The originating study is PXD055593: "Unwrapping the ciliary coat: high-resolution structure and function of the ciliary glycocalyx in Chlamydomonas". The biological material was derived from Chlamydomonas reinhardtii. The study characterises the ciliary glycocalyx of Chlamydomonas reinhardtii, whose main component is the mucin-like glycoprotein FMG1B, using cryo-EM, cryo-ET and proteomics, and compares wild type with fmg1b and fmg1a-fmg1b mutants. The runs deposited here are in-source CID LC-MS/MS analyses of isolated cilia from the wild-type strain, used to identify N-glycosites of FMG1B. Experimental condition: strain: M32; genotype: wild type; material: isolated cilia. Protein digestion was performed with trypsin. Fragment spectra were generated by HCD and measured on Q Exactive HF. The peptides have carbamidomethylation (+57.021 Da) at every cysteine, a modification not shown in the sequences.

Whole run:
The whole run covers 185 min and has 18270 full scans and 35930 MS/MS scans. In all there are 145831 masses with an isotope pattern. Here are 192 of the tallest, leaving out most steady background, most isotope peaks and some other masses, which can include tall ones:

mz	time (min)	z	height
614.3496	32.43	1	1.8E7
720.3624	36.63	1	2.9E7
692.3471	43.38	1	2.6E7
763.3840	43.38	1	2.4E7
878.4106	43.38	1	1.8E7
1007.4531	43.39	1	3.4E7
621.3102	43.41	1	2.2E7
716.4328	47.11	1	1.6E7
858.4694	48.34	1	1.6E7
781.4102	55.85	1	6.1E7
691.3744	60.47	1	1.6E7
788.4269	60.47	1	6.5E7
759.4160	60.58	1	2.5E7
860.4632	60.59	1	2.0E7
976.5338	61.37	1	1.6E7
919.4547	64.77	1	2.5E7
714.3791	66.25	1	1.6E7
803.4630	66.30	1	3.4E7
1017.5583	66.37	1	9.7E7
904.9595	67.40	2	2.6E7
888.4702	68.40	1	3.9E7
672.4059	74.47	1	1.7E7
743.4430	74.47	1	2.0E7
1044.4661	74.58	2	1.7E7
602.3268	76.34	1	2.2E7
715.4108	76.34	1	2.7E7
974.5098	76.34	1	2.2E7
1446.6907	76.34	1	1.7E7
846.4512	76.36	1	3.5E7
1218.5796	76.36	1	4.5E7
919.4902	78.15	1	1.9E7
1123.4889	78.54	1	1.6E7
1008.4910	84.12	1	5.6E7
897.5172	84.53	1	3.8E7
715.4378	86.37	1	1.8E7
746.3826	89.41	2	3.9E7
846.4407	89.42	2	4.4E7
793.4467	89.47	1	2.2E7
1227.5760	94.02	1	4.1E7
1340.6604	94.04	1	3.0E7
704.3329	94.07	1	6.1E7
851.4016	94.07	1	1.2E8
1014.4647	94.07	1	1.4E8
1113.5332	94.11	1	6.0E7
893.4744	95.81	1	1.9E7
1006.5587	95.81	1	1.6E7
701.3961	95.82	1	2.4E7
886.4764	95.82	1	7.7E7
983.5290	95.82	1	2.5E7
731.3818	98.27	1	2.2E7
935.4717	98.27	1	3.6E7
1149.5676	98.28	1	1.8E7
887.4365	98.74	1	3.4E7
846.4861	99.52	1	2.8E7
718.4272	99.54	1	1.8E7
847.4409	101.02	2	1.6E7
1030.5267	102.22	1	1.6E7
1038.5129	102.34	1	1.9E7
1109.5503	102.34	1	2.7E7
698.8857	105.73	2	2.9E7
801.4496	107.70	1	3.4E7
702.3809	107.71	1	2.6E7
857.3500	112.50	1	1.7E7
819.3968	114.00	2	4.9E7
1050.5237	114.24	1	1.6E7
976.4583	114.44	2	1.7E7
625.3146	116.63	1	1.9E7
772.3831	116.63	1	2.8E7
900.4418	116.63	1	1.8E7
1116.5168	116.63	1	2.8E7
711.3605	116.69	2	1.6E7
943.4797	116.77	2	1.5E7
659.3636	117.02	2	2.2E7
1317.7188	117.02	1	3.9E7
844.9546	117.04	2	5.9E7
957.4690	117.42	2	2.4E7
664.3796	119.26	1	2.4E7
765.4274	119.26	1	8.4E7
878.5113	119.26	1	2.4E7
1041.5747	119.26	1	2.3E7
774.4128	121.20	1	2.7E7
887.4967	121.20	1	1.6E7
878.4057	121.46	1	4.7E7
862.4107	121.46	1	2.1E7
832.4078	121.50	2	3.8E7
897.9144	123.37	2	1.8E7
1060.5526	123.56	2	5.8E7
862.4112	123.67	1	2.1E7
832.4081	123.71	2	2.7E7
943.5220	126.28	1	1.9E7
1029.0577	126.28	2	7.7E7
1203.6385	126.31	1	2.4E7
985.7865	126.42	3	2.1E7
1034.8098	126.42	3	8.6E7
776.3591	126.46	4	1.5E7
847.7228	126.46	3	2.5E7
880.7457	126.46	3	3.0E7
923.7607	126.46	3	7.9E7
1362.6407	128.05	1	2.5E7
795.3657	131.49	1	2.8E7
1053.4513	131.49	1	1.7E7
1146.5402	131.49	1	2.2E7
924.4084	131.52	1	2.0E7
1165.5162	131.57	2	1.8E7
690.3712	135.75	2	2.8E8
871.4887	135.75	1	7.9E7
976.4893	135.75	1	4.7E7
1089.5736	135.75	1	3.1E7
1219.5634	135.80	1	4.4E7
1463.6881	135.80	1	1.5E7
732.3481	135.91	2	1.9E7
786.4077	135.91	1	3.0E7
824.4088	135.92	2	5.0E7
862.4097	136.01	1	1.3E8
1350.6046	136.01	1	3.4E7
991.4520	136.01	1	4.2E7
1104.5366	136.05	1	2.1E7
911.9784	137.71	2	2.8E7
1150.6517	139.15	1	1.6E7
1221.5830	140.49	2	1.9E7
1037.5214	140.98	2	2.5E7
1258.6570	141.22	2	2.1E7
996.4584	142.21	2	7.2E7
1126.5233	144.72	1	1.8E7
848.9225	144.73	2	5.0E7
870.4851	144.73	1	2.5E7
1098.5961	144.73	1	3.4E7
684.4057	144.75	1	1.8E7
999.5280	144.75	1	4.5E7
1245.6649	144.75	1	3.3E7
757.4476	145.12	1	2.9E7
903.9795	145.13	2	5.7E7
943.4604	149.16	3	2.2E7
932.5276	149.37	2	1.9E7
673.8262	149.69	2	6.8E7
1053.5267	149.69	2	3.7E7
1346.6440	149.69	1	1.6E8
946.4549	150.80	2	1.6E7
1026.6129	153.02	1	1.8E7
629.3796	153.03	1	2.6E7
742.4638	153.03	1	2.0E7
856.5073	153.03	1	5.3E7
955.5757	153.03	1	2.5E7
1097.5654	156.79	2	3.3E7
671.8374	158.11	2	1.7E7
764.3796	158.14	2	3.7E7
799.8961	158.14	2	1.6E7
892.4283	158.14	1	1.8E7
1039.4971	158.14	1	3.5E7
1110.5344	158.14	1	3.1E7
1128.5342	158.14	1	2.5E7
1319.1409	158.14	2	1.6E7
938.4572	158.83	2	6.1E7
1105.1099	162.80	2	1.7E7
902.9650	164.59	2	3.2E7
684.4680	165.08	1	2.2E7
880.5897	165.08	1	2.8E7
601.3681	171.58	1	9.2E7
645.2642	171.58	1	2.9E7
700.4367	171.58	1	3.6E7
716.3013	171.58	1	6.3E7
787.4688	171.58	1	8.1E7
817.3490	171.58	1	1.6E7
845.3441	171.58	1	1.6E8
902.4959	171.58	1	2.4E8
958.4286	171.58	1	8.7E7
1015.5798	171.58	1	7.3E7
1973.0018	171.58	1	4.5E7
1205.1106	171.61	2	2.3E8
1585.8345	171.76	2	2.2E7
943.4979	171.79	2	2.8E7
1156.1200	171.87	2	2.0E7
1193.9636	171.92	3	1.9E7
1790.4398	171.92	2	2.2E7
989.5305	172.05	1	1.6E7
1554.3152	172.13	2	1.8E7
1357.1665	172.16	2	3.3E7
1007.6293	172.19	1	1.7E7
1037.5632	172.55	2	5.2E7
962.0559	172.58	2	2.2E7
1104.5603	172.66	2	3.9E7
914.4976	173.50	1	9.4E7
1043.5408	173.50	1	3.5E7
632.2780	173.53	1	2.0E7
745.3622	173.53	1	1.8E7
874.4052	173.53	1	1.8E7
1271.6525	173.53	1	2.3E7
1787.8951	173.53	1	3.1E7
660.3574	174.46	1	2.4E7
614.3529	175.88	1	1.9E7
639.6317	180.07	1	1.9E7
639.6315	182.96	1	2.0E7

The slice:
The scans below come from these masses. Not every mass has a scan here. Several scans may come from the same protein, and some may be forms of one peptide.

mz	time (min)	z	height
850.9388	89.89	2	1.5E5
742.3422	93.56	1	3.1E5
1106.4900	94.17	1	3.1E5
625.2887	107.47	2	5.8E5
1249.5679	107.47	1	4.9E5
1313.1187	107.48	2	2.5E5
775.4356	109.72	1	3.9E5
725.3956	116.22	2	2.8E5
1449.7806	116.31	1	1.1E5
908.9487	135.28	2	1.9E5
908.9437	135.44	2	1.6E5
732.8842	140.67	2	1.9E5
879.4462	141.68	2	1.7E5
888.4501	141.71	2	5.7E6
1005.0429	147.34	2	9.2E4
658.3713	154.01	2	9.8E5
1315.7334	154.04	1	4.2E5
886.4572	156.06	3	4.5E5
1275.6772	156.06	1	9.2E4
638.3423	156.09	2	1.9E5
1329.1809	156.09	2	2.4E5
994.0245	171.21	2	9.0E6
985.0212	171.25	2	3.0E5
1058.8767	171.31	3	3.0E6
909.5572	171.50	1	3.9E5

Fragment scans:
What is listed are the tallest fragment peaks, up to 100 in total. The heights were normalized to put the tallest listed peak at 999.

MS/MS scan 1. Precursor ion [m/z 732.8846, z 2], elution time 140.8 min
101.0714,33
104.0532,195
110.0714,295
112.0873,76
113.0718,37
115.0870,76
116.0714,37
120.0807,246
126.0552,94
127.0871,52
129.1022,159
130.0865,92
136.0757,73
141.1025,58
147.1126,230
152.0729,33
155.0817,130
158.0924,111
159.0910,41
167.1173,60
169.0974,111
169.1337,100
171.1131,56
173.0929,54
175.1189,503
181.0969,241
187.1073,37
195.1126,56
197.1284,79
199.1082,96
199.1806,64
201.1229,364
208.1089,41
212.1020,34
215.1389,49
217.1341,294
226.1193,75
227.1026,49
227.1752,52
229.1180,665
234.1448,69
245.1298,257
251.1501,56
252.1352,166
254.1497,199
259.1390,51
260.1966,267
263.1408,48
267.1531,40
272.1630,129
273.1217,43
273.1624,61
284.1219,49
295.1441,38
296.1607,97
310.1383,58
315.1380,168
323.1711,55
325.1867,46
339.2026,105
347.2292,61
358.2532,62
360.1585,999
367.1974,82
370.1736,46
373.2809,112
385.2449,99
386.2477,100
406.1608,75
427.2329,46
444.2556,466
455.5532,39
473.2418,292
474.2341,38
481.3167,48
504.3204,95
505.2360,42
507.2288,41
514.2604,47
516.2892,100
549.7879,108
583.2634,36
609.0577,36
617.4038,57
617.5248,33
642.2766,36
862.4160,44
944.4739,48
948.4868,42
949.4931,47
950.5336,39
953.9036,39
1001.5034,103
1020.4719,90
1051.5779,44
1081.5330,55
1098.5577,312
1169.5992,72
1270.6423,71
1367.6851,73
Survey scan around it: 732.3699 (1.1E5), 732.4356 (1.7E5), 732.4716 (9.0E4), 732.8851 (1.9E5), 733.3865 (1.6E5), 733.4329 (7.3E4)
ID: PPTAPGSQNVGNAVR, probability 99%
Source protein: FAS1 domain-containing protein (CHLRE_09g394200v5, A0A2K3DDA0)
Peak identities:
* 101.07 = immonium Q
* 112.09 = immonium R-NH3
* 158.09 = y1-NH3
* 167.12 = a2
* 175.12 = y1
* 195.11 = b2
* 296.16 = b3
* 339.20 = a4
* 367.20 = b4
* 516.29 = y5
* 549.79 = y11++
* 944.47 = y9
* 1001.50 = y10
* 1081.53 = y11-NH3
* 1098.56 = y11
* 1169.60 = y12
* 1270.64 = y13
* 1367.69 = y14

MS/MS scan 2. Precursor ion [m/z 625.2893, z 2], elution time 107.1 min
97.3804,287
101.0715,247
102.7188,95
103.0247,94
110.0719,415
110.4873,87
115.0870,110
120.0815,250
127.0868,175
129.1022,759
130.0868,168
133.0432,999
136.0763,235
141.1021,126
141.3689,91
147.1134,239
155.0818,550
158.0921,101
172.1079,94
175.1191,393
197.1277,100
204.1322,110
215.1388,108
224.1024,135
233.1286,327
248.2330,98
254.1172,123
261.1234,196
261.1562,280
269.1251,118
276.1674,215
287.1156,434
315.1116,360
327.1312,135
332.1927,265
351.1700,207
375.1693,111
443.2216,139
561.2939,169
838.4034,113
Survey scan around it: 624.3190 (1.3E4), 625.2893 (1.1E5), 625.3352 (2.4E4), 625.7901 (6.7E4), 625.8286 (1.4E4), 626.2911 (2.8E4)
ID: PGCPYNTQAGGK, probability 99%
Source protein: FAS1 domain-containing protein (CHLRE_09g394200v5, A0A2K3DDA0)
Peak identities:
* 101.07 = immonium Q
* 127.09 = a2
* 129.10 = y1-H2O
* 130.09 = y1-NH3
* 133.04 = immonium C(cam)
* 136.08 = immonium Y
* 147.11 = y1
* 155.08 = b2
* 204.13 = y2
* 261.16 = y3
* 287.12 = a3
* 315.11 = b3
* 332.19 = y4
* 443.22 = y5-NH3
* 561.29 = y6
* 838.40 = y8

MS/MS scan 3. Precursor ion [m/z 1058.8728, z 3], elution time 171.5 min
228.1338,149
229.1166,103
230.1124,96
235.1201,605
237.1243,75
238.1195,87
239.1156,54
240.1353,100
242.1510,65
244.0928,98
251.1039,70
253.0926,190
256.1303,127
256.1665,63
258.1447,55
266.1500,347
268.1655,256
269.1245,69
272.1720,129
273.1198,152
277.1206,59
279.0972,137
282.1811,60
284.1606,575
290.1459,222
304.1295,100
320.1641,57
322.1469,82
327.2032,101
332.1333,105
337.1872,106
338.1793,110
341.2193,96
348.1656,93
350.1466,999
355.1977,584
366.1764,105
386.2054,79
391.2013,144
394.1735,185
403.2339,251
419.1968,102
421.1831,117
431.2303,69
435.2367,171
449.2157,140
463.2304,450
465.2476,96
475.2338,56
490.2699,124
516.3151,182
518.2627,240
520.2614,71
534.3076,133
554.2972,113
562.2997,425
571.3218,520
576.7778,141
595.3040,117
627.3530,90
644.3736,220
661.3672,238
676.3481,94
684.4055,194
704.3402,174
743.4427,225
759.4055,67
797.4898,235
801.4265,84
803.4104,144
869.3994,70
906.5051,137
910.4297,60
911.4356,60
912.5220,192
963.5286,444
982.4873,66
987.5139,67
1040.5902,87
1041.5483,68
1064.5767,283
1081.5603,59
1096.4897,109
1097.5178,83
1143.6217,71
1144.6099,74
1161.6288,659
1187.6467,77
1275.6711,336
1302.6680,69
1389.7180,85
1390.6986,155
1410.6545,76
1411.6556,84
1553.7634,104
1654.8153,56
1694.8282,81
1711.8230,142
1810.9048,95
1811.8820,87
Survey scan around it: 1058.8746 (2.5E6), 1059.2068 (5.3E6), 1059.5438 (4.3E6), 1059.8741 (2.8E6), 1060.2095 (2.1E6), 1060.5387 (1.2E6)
ID: SPVAYWVPHDIVVGTYDNPTGYVQLIDR, probability 99%
Source protein: FAS1 domain-containing protein (CHLRE_09g394200v5, A0A2K3DDA0)
Peak identities:
* 228.13 = internal-VQ
* 229.12 = internal-DI
* 235.12 = internal-PH
* 238.12 = internal-PTG-H2O
* 240.14 = internal-VGT-H2O
* 242.15 = internal-QL
* 251.10 = internal-YD-CO
* 253.09 = internal-HD
* 256.13 = internal-PTG
* 256.17 = a3
* 258.14 = internal-VGT
* 266.15 = b3-H2O
* 268.17 = internal-PVA
* 273.12 = y2-NH3
* 279.10 = internal-YD
* 284.16 = b3
* 290.15 = y2
* 327.20 = a4
* 337.19 = b4-H2O
* 341.22 = internal-VQL
* 350.15 = internal-PHD
* 355.20 = b4
* 366.18 = internal-HDI
* 386.21 = y3-NH3
* 391.20 = internal-YVQ
* 403.23 = y3
* 419.20 = internal-PTGY
* 431.23 = internal-PVAY
* 449.22 = internal-YWV
* 463.23 = internal-PHDI
* 465.25 = internal-HDIV
* 490.27 = a5
* 516.32 = y4
* 518.26 = b5
* 562.30 = internal-PHDIV
* 576.78 = b10++
* 627.35 = y5-NH3
* 644.37 = y5
* 661.37 = internal-PHDIVV
* 676.35 = a6
* 704.34 = b6
* 743.44 = y6
* 803.41 = b7
* 906.51 = y7
* 963.53 = y8
* 1064.58 = y9
* 1143.62 = y10-H2O
* 1144.61 = y10-NH3
* 1161.63 = y10
* 1275.67 = y11
* 1390.70 = y12
* 1553.76 = y13
* 1654.82 = y14
* 1711.82 = y15
* 1810.90 = y16

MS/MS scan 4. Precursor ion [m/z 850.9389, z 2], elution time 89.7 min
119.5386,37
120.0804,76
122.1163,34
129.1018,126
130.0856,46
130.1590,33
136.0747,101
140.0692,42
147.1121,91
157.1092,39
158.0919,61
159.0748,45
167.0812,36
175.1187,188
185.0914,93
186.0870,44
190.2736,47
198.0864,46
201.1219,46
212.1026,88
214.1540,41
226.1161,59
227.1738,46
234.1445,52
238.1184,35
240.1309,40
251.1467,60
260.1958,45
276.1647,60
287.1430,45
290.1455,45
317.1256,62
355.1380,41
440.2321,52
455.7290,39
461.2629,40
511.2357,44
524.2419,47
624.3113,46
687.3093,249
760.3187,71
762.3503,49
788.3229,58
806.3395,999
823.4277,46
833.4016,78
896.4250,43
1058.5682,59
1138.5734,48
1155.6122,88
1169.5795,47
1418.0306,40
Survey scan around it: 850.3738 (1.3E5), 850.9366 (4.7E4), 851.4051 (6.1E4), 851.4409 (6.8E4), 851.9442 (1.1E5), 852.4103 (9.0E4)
ID: QTTTNPPCVGIASNIK, probability 90%
Source protein: FAS1 domain-containing protein (CHLRE_09g394200v5, A0A2K3DDA0)
Peak identities:
* 129.10 = y1-H2O
* 130.09 = y1-NH3
* 147.11 = y1
* 212.10 = b2-H2O
* 260.20 = y2
* 461.26 = y4
* 1058.57 = y10
* 1138.57 = y11-NH3
* 1155.61 = y11
* 1169.58 = b11

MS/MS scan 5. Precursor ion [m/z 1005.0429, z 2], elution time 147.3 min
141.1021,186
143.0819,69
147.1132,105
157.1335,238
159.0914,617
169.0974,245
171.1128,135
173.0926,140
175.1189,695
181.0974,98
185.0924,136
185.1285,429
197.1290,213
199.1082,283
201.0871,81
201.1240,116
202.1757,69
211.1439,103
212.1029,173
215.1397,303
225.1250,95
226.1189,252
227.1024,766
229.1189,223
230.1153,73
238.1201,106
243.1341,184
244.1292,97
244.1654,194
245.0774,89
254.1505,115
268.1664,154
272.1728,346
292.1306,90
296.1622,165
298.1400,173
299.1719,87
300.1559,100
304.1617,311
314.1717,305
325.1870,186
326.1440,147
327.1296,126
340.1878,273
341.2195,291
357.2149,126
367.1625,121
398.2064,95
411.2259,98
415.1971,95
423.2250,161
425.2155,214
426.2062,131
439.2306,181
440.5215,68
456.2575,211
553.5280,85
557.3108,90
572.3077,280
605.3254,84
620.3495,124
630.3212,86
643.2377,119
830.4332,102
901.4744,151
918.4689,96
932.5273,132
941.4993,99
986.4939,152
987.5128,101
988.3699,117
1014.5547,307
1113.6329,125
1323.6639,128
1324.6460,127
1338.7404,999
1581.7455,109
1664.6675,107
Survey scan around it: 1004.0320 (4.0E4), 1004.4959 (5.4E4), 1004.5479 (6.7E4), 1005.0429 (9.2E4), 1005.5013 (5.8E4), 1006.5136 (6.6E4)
ID: ASAPELTPQVLASLSSPPSR with an M+1 precursor, probability 90%
Source protein: EF-hand domain-containing protein (CHLRE_17g735750v5, A0A2K3CRD3)
Peak identities:
* 175.12 = y1
* 212.10 = b3-H2O
* 230.12 = b3
* 298.14 = internal-APE
* 325.19 = internal-PQV
* 340.19 = internal-PEL
* 341.22 = internal-QVL
* 411.23 = internal-APEL
* 439.23 = y4-NH3
* 456.26 = y4
* 557.31 = y11++
* 630.32 = y6
* 830.43 = y8
* 901.47 = y9
* 1014.55 = y10
* 1113.63 = y11
* 1338.74 = y13

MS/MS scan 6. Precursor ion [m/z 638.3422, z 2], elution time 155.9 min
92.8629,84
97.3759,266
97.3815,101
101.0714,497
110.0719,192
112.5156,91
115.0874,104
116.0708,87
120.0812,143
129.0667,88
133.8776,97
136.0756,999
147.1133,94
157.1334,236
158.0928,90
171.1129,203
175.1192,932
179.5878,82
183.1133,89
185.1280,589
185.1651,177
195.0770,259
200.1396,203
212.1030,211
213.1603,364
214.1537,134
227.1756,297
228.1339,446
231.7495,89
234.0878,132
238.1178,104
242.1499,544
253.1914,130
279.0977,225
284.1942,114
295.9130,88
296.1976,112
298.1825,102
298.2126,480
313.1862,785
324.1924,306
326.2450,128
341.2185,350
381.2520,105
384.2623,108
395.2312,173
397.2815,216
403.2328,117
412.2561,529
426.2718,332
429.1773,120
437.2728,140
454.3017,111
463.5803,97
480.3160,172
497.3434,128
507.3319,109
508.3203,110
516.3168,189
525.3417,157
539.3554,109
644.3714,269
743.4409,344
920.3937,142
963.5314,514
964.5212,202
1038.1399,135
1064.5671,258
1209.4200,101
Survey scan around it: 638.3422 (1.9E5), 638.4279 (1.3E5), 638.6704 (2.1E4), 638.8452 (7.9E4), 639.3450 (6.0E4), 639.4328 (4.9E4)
Against scan 3, the neutral mass is about 1898.93 Da lighter. Shared peaks include that scan's y3, y4, y5, y6, y8 and y9.
ID: NPTGYVQLIDR, probability 99%
Source protein: FAS1 domain-containing protein (CHLRE_09g394200v5, A0A2K3DDA0)
Peak identities:
* 101.07 = immonium Q
* 136.08 = immonium Y
* 158.09 = y1-NH3
* 175.12 = y1
* 195.08 = b2-NH3
* 212.10 = b2
* 341.22 = internal-VQL
* 403.23 = y3
* 454.30 = internal-VQLI
* 516.32 = y4
* 644.37 = y5
* 743.44 = y6
* 963.53 = y8
* 1064.57 = y9

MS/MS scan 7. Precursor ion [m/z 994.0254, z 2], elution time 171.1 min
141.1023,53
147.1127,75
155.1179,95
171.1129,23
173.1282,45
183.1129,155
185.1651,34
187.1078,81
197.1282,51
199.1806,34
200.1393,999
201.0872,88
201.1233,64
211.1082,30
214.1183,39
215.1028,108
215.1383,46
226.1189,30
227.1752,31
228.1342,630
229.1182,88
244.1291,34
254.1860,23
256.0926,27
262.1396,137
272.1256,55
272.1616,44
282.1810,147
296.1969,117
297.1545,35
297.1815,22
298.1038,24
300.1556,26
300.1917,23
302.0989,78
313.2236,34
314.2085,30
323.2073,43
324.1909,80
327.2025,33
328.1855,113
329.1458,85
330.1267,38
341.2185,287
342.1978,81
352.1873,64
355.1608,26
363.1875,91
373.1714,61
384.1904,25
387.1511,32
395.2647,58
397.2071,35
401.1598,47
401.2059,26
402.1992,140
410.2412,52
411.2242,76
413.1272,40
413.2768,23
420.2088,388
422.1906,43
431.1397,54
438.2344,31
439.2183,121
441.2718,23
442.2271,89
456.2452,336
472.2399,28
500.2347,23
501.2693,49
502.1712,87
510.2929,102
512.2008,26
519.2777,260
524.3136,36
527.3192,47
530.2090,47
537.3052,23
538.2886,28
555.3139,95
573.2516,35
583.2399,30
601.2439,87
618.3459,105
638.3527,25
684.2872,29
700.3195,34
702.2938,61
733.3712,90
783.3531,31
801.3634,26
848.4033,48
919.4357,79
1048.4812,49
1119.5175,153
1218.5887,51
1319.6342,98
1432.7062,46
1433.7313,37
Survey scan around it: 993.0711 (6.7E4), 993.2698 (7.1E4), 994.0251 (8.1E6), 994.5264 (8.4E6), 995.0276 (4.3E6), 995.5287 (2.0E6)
ID: NLLDVITVAEADDVVGTDK, probability 99%
Source protein: FAS1 domain-containing protein (CHLRE_09g394200v5, A0A2K3DDA0)
Peak identities:
* 147.11 = y1
* 171.11 = internal-VA
* 173.13 = internal-TV-CO
* 183.11 = internal-TV-H2O
* 187.11 = internal-DV-CO
* 197.13 = internal-IT-H2O
* 199.18 = internal-LL-CO
* 200.14 = a2
* 201.09 = internal-AE
* 201.12 = internal-TV
* 211.11 = b2-NH3
* 215.10 = internal-DV
* 215.14 = internal-IT
* 227.18 = internal-LL
* 228.13 = b2
* 229.12 = internal-LD
* 244.13 = y2-H2O
* 262.14 = y2
* 272.13 = internal-AEA
* 272.16 = internal-TVA
* 296.20 = internal-VIT-H2O
* 300.16 = internal-VAE
* 302.10 = internal-ADD
* 313.22 = a3
* 314.21 = internal-VIT
* 323.21 = b3-H2O
* 324.19 = b3-NH3
* 328.19 = internal-LDV
* 330.13 = internal-DDV
* 341.22 = b3
* 363.19 = y3
* 373.17 = internal-VGTD
* 387.15 = internal-AEAD
* 401.21 = internal-TVAE
* 402.20 = y4-H2O
* 413.28 = internal-VITV
* 420.21 = y4
* 431.14 = internal-EADD
* 438.23 = b4-H2O
* 439.22 = b4-NH3
* 441.27 = internal-LLDV
* 456.25 = b4
* 501.27 = y5-H2O
* 519.28 = y5
* 527.32 = a5
* 537.31 = b5-H2O
* 538.29 = b5-NH3
* 555.31 = b5
* 618.35 = y6
* 733.37 = y7
* 848.40 = y8
* 919.44 = y9
* 1048.48 = y10
* 1119.52 = y11
* 1218.59 = y12
* 1319.63 = y13
* 1432.71 = y14

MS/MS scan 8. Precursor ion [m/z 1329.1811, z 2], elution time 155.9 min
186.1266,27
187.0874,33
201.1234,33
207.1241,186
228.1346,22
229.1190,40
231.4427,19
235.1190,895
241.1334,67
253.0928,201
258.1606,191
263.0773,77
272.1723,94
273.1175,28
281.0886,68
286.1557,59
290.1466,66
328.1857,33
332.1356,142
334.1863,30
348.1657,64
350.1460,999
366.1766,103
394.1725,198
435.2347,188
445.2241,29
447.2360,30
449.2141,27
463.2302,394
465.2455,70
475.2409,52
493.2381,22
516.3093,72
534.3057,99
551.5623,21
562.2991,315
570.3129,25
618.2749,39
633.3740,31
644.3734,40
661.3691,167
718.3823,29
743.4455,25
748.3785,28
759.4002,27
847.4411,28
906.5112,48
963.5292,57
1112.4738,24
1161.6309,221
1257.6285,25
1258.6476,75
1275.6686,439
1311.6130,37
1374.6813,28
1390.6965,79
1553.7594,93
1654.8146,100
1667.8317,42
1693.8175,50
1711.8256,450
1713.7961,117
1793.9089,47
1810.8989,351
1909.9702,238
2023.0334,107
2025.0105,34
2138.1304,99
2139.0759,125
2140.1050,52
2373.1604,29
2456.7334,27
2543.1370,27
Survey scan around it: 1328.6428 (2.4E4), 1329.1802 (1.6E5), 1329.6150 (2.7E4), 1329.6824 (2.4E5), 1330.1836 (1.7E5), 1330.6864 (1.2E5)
Relative to scan 3, this peptide measures about 517.25 Da lighter. Shared peaks include scan 3's y8, y10, y11, y12, y13, y14, y15 and y16. Shifted by that mass: scan 3's b7 to 286.16 (b2 here).
ID: WVPHDIVVGTYDNPTGYVQLIDR, probability 99%
Source protein: FAS1 domain-containing protein (CHLRE_09g394200v5, A0A2K3DDA0)
Peak identities:
* 258.16 = a2
* 273.12 = y2-NH3
* 286.16 = b2
* 290.15 = y2
* 328.19 = internal-DIV
* 334.19 = internal-VPH
* 350.15 = internal-PHD
* 366.18 = internal-HDI
* 449.21 = internal-VPHD
* 463.23 = internal-PHDI
* 465.25 = internal-HDIV
* 516.31 = y4
* 562.30 = internal-PHDIV
* 644.37 = y5
* 661.37 = internal-PHDIVV
* 743.45 = y6
* 748.38 = b6
* 847.44 = b7
* 906.51 = y7
* 963.53 = y8
* 1161.63 = y10
* 1258.65 = y11-NH3
* 1275.67 = y11
* 1390.70 = y12
* 1553.76 = y13
* 1654.81 = y14
* 1693.82 = y15-H2O
* 1711.83 = y15
* 1810.90 = y16
* 1909.97 = y17
* 2023.03 = y18

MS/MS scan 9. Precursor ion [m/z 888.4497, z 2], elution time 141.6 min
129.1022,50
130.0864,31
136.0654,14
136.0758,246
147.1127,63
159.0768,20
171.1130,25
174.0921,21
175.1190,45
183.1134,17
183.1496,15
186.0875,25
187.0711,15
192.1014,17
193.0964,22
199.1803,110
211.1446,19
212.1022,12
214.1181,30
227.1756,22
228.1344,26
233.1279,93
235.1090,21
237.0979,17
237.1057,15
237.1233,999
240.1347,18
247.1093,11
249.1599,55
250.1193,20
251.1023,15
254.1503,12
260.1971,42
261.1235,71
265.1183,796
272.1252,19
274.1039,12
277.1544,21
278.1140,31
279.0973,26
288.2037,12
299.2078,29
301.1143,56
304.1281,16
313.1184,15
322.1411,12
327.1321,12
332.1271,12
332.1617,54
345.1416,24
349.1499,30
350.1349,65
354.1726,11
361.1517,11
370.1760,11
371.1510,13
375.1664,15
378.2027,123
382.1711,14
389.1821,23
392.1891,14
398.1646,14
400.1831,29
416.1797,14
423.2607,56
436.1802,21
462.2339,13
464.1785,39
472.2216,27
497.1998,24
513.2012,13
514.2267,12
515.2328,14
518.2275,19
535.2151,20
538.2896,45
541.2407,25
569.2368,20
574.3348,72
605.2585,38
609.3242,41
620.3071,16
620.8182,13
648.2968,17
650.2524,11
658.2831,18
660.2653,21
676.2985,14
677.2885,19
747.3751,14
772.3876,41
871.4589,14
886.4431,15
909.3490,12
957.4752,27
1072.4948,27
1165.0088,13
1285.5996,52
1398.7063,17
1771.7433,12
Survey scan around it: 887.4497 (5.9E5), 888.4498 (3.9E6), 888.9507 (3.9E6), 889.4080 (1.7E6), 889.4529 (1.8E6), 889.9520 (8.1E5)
ID: TYLIGGVDANYADYIK, probability 99%
Source protein: FAS1 domain-containing protein (CHLRE_09g394200v5, A0A2K3DDA0)
Peak identities:
* 129.10 = y1-H2O
* 130.09 = y1-NH3
* 136.08 = immonium Y
* 147.11 = y1
* 159.08 = internal-DA-CO
* 171.11 = internal-IG
* 186.09 = internal-AN
* 187.07 = internal-DA
* 199.18 = internal-LI-CO
* 214.12 = internal-GGV
* 227.18 = internal-LI
* 228.13 = internal-IGG
* 235.11 = internal-YA
* 237.12 = a2
* 247.11 = b2-H2O
* 249.16 = internal-YL-CO
* 250.12 = internal-NY-CO
* 251.10 = internal-DY-CO
* 260.20 = y2
* 265.12 = b2
* 272.13 = internal-GVD
* 277.15 = internal-YL
* 278.11 = internal-NY
* 279.10 = internal-DY
* 301.11 = internal-DAN
* 349.15 = internal-ANY
* 350.13 = internal-YAD
* 378.20 = b3
* 400.18 = internal-VDAN
* 423.26 = y3
* 464.18 = internal-DANY
* 513.20 = internal-YADY
* 538.29 = y4
* 609.32 = y5
* 772.39 = y6
* 957.48 = y8
* 1072.49 = y9
* 1285.60 = y12

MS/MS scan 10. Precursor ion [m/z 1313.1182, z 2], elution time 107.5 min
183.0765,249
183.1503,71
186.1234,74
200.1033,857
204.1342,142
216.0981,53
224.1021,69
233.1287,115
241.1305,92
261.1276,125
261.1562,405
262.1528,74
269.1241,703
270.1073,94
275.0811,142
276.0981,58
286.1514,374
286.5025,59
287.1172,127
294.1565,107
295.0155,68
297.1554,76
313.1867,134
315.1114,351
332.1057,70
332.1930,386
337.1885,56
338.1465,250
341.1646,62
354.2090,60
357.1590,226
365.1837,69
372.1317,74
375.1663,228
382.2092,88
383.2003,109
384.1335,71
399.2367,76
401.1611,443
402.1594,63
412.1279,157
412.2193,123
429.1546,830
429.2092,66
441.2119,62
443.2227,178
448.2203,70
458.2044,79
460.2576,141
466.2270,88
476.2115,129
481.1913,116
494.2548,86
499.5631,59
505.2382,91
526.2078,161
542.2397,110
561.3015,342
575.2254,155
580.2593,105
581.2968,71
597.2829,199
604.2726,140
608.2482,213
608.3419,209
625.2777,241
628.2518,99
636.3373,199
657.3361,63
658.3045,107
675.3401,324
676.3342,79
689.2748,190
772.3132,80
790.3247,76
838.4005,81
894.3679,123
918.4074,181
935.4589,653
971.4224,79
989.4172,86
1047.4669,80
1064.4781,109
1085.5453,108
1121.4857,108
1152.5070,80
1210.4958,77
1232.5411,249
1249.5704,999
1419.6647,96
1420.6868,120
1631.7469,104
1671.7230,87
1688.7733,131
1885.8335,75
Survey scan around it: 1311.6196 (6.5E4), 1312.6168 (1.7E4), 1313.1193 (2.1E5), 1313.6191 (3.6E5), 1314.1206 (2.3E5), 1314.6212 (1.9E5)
Against scan 2, the neutral mass is about 1375.66 Da heavier. The two peak together, so the shorter may have broken off the longer in the ion source. Shared peaks include scan 2's y2, y3, y4 and y6.
ID: AQLPGNCPVGPDGLPGCPYNTQAGGK, probability 99%
Source protein: FAS1 domain-containing protein (CHLRE_09g394200v5, A0A2K3DDA0)
Peak identities:
* 183.08 = b2-NH3
* 186.12 = y2-H2O
* 200.10 = b2
* 204.13 = y2
* 261.16 = y3
* 269.12 = internal-PGN
* 270.11 = internal-GPD
* 313.19 = b3
* 315.11 = internal-PGC
* 332.19 = y4
* 357.16 = internal-CPV
* 372.13 = internal-NCP
* 375.17 = internal-PYN
* 382.21 = internal-LPGN
* 429.15 = internal-PGNC
* 443.22 = y5-NH3
* 460.26 = y5
* 466.23 = internal-PVGPD
* 476.21 = internal-PYNT
* 526.21 = internal-PGNCP
* 561.30 = y6
* 575.23 = internal-PGCPY
* 581.30 = b6
* 604.27 = internal-PYNTQ
* 625.28 = internal-PGNCPV
* 657.34 = y7-H2O
* 658.30 = y7-NH3
* 675.34 = y7
* 689.27 = internal-PGCPYN
* 838.40 = b8
* 935.46 = y9
* 1152.51 = y11
* 1232.54 = y12-NH3
* 1249.57 = y12
* 1419.66 = y14
* 1631.75 = y16
* 1671.72 = y17-NH3
* 1688.77 = y17

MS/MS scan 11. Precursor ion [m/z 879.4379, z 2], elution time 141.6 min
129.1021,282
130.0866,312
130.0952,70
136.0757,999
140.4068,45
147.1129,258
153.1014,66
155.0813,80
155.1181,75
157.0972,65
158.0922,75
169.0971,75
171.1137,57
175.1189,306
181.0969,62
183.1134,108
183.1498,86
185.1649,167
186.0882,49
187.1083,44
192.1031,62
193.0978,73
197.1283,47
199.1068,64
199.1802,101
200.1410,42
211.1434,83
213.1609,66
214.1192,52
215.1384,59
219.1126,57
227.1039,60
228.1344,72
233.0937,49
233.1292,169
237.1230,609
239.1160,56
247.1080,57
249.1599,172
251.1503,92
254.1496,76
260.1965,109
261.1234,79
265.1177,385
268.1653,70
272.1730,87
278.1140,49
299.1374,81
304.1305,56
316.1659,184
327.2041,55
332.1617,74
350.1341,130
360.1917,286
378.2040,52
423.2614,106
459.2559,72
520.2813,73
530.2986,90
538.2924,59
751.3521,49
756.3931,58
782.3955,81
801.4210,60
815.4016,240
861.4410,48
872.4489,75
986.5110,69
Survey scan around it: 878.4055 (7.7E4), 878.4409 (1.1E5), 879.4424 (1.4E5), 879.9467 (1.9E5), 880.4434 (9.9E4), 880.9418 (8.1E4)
Relative to scan 9, the neutral mass is about 18.02 Da lighter. Shared peaks include scan 9's b2, b3, y1, y2, y3 and y4.
ID: TYLIGGVD[-18.0106]ANYADYIK, probability 50% / TYLIGGVDANYAD[-18.0106]YIK, probability 25%
Source protein: FAS1 domain-containing protein (CHLRE_09g394200v5, A0A2K3DDA0), if the peptide is right
Peak identities (first sequence):
* 129.10 = y1-H2O
* 130.09 = y1-NH3
* 136.08 = immonium Y
* 147.11 = y1
* 157.10 = internal-GV
* 158.09 = internal-AN-CO
* 171.11 = internal-IG
* 186.09 = internal-AN
* 214.12 = internal-GGV
* 228.13 = internal-IGG
* 237.12 = a2
* 247.11 = b2-H2O
* 260.20 = y2
* 265.12 = b2
* 278.11 = internal-NY
* 327.20 = internal-IGGV
* 350.13 = internal-YAD
* 360.19 = b3-H2O
* 378.20 = b3
* 423.26 = y3
* 520.28 = y4-H2O
* 530.30 = b5-H2O
* 538.29 = y4
* 801.42 = b8
* 872.45 = b9
* 986.51 = b10

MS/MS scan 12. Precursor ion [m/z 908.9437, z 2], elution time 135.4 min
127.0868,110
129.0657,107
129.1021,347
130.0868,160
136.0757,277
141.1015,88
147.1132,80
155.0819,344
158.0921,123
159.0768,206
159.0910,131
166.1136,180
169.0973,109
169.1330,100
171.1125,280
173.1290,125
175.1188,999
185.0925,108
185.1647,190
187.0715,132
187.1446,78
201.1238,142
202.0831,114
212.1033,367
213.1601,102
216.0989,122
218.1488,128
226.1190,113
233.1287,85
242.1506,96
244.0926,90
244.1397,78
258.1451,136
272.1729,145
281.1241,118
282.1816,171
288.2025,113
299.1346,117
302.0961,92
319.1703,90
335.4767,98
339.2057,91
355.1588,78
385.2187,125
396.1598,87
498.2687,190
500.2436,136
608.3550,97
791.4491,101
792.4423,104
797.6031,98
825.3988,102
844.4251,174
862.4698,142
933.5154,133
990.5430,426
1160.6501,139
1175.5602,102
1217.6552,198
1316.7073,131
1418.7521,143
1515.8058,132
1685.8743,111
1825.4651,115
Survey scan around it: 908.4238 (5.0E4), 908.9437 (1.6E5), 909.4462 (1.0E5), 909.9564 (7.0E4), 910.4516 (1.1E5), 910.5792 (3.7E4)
ID: DADPGGSGGLGAAEFGAVLR, probability 99%
Source protein: EF-hand domain-containing protein (CHLRE_17g735750v5, A0A2K3CRD3)
Peak identities:
* 158.09 = y1-NH3
* 159.08 = a2
* 175.12 = y1
* 187.07 = b2
* 202.08 = internal-GGS
* 212.10 = internal-PGG
* 242.15 = internal-LGA
* 288.20 = y2
* 299.13 = internal-PGGS
* 302.10 = b3
* 791.45 = y7
* 862.47 = y8
* 933.52 = y9
* 990.54 = y10
* 1160.65 = y12
* 1217.66 = y13
* 1418.75 = y16
* 1515.81 = y17

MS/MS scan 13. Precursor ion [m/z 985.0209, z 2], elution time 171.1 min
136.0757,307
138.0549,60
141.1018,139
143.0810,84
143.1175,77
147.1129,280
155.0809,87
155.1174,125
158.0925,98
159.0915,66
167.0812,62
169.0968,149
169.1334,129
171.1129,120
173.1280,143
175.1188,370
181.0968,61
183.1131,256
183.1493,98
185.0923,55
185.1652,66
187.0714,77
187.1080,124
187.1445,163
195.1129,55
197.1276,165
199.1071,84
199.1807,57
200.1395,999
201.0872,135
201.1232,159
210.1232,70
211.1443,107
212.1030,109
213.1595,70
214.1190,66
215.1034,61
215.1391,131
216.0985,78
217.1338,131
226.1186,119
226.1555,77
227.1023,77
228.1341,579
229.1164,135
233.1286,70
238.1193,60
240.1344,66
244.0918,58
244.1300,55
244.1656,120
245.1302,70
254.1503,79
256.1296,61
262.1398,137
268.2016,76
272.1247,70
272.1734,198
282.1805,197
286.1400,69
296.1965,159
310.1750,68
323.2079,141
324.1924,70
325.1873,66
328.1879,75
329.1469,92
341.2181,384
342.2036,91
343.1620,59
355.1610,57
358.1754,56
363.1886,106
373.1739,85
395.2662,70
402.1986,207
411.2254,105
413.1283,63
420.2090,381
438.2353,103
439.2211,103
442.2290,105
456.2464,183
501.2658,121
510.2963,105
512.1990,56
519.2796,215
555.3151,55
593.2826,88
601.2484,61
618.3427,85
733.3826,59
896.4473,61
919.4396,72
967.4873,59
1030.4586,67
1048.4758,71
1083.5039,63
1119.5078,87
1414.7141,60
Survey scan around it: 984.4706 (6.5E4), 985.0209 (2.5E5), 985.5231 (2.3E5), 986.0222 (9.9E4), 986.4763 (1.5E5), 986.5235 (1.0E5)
ID: not identified

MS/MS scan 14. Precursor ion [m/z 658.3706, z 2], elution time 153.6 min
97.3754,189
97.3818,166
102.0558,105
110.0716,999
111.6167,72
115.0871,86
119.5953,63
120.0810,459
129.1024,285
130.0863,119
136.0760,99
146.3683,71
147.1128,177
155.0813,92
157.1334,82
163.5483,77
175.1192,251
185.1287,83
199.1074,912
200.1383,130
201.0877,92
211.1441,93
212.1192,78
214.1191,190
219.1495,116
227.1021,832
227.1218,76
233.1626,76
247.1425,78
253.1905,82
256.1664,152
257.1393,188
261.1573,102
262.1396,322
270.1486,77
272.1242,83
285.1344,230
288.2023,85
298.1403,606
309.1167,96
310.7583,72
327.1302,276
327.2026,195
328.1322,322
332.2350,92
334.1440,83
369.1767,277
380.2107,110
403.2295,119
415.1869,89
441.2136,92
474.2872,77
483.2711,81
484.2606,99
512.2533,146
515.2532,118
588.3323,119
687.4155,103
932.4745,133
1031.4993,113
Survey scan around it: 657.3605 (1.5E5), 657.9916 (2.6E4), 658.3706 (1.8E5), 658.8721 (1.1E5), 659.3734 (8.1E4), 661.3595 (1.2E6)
ID: PEAALFVNLVDK, probability 99%
Source protein: FAS1 domain-containing protein (CHLRE_09g394200v5, A0A2K3DDA0)
Peak identities:
* 102.06 = immonium E
* 120.08 = immonium F
* 129.10 = y1-H2O
* 130.09 = y1-NH3
* 147.11 = y1
* 199.11 = a2
* 227.10 = b2
* 256.17 = internal-AAL
* 262.14 = y2
* 270.15 = a3
* 272.12 = internal-EAA
* 298.14 = b3
* 327.20 = internal-VNL
* 369.18 = b4
* 474.29 = y4
* 588.33 = y5

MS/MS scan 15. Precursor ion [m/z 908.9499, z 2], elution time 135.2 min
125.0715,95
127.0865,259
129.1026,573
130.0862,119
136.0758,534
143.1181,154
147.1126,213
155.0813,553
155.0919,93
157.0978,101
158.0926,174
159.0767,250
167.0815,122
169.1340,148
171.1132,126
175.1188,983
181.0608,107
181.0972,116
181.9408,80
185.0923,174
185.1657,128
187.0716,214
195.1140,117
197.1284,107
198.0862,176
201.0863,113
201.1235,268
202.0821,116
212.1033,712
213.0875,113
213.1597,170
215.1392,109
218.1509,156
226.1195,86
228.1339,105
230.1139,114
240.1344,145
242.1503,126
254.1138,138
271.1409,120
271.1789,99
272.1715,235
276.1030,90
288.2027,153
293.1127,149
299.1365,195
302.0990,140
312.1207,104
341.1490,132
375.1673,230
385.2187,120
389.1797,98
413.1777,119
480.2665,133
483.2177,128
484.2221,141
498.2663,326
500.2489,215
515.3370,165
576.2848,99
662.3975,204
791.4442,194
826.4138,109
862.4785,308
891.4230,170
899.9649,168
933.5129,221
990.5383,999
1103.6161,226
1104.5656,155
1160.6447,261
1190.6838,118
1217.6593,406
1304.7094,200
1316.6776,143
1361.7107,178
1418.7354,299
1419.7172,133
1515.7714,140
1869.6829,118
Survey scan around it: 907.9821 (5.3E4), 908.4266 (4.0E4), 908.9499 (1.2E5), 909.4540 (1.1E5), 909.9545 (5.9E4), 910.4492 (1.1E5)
The same precursor as scan 12 and at about the same time. Shared peaks include that scan's y2, y7, y8, y9, y10, y12, y13 and y16.
ID: DADPGGSGGLGAAEFGAVLR, probability 99%
Source protein: EF-hand domain-containing protein (CHLRE_17g735750v5, A0A2K3CRD3)
Peak identities:
* 158.09 = y1-NH3
* 159.08 = a2
* 175.12 = y1
* 187.07 = b2
* 202.08 = internal-GGS
* 212.10 = internal-PGG
* 228.13 = internal-GGL
* 242.15 = internal-LGA
* 271.18 = y2-NH3
* 288.20 = y2
* 299.14 = internal-PGGS
* 302.10 = b3
* 413.18 = internal-PGGSGG
* 515.34 = y5
* 662.40 = y6
* 791.44 = y7
* 862.48 = y8
* 933.51 = y9
* 990.54 = y10
* 1103.62 = y11
* 1160.64 = y12
* 1217.66 = y13
* 1304.71 = y14
* 1361.71 = y15
* 1418.74 = y16
* 1515.77 = y17

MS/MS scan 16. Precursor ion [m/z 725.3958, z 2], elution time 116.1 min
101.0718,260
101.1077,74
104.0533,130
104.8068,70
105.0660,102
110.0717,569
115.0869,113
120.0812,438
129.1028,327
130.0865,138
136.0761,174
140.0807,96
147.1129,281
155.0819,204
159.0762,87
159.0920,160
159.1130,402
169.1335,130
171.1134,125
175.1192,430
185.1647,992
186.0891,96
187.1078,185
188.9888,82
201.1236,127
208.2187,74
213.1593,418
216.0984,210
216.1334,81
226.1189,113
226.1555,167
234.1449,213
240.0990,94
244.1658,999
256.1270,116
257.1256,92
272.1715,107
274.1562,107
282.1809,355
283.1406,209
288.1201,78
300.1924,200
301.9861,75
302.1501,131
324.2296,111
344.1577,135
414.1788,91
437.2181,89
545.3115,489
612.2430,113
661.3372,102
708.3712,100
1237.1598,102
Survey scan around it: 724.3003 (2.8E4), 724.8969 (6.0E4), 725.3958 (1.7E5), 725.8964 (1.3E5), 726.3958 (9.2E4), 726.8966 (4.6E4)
ID: VISVSQQYPGFPK, probability 99%
Source protein: FAS1 domain-containing protein (CHLRE_09g394200v5, A0A2K3DDA0)
Peak identities:
* 101.07 = immonium Q
* 101.11 = immonium K
* 120.08 = immonium F
* 129.10 = y1-H2O
* 130.09 = y1-NH3
* 136.08 = immonium Y
* 147.11 = y1
* 155.08 = internal-PG
* 159.11 = internal-SV-CO
* 185.16 = a2
* 187.11 = internal-SV
* 201.12 = internal-IS
* 213.16 = b2
* 216.10 = internal-SQ
* 226.16 = y2-H2O
* 244.17 = y2
* 257.13 = internal-QQ
* 282.18 = b3-H2O
* 300.19 = b3
* 302.15 = internal-PGF
* 344.16 = internal-SQQ
* 545.31 = y5
* 708.37 = y6

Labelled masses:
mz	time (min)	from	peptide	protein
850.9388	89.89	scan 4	QTTTNPPCVGIASNIK	FAS1 domain-containing protein (A0A2K3DDA0)
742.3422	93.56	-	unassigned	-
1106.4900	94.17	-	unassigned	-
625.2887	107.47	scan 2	PGCPYNTQAGGK	FAS1 domain-containing protein (A0A2K3DDA0)
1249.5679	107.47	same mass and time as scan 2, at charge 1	PGCPYNTQAGGK	FAS1 domain-containing protein (A0A2K3DDA0)
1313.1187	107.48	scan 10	AQLPGNCPVGPDGLPGCPYNTQAGGK	FAS1 domain-containing protein (A0A2K3DDA0)
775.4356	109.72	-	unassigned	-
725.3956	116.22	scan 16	VISVSQQYPGFPK	FAS1 domain-containing protein (A0A2K3DDA0)
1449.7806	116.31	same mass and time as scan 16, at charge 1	VISVSQQYPGFPK	FAS1 domain-containing protein (A0A2K3DDA0)
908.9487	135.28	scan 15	DADPGGSGGLGAAEFGAVLR	EF-hand domain-containing protein (A0A2K3CRD3)
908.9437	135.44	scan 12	DADPGGSGGLGAAEFGAVLR	EF-hand domain-containing protein (A0A2K3CRD3)
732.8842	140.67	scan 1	PPTAPGSQNVGNAVR	FAS1 domain-containing protein (A0A2K3DDA0)
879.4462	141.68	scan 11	TYLIGGVD[-18.0106]ANYADYIK (uncertain)	FAS1 domain-containing protein (A0A2K3DDA0), if the peptide is right
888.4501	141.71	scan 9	TYLIGGVDANYADYIK	FAS1 domain-containing protein (A0A2K3DDA0)
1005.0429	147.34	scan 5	ASAPELTPQVLASLSSPPSR with an M+1 precursor	EF-hand domain-containing protein (A0A2K3CRD3)
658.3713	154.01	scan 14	PEAALFVNLVDK	FAS1 domain-containing protein (A0A2K3DDA0)
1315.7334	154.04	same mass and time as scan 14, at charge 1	PEAALFVNLVDK	FAS1 domain-containing protein (A0A2K3DDA0)
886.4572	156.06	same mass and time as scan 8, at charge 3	WVPHDIVVGTYDNPTGYVQLIDR	FAS1 domain-containing protein (A0A2K3DDA0)
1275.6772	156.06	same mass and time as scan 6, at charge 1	NPTGYVQLIDR	FAS1 domain-containing protein (A0A2K3DDA0)
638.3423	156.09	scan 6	NPTGYVQLIDR	FAS1 domain-containing protein (A0A2K3DDA0)
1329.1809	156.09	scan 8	WVPHDIVVGTYDNPTGYVQLIDR	FAS1 domain-containing protein (A0A2K3DDA0)
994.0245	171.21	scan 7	NLLDVITVAEADDVVGTDK	FAS1 domain-containing protein (A0A2K3DDA0)
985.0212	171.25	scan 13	unassigned	-
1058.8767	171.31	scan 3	SPVAYWVPHDIVVGTYDNPTGYVQLIDR	FAS1 domain-containing protein (A0A2K3DDA0)
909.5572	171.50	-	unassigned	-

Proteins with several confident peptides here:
- Scans 1, 2, 3, 4, 6, 7, 8, 9, 10, 14 and 16: 11 peptides of FAS1 domain-containing protein (CHLRE_09g394200v5, A0A2K3DDA0). These scans cover residues 125-185, 694-708, 820-847, 1002-1014, 1280-1291 and 1436-1451 of its 1496 residues. Scan 11 may belong here too.
- Scans 5, 12 and 15: 2 peptides of EF-hand domain-containing protein (CHLRE_17g735750v5, A0A2K3CRD3). These scans cover residues 164-183 and 595-614 of its 984 residues.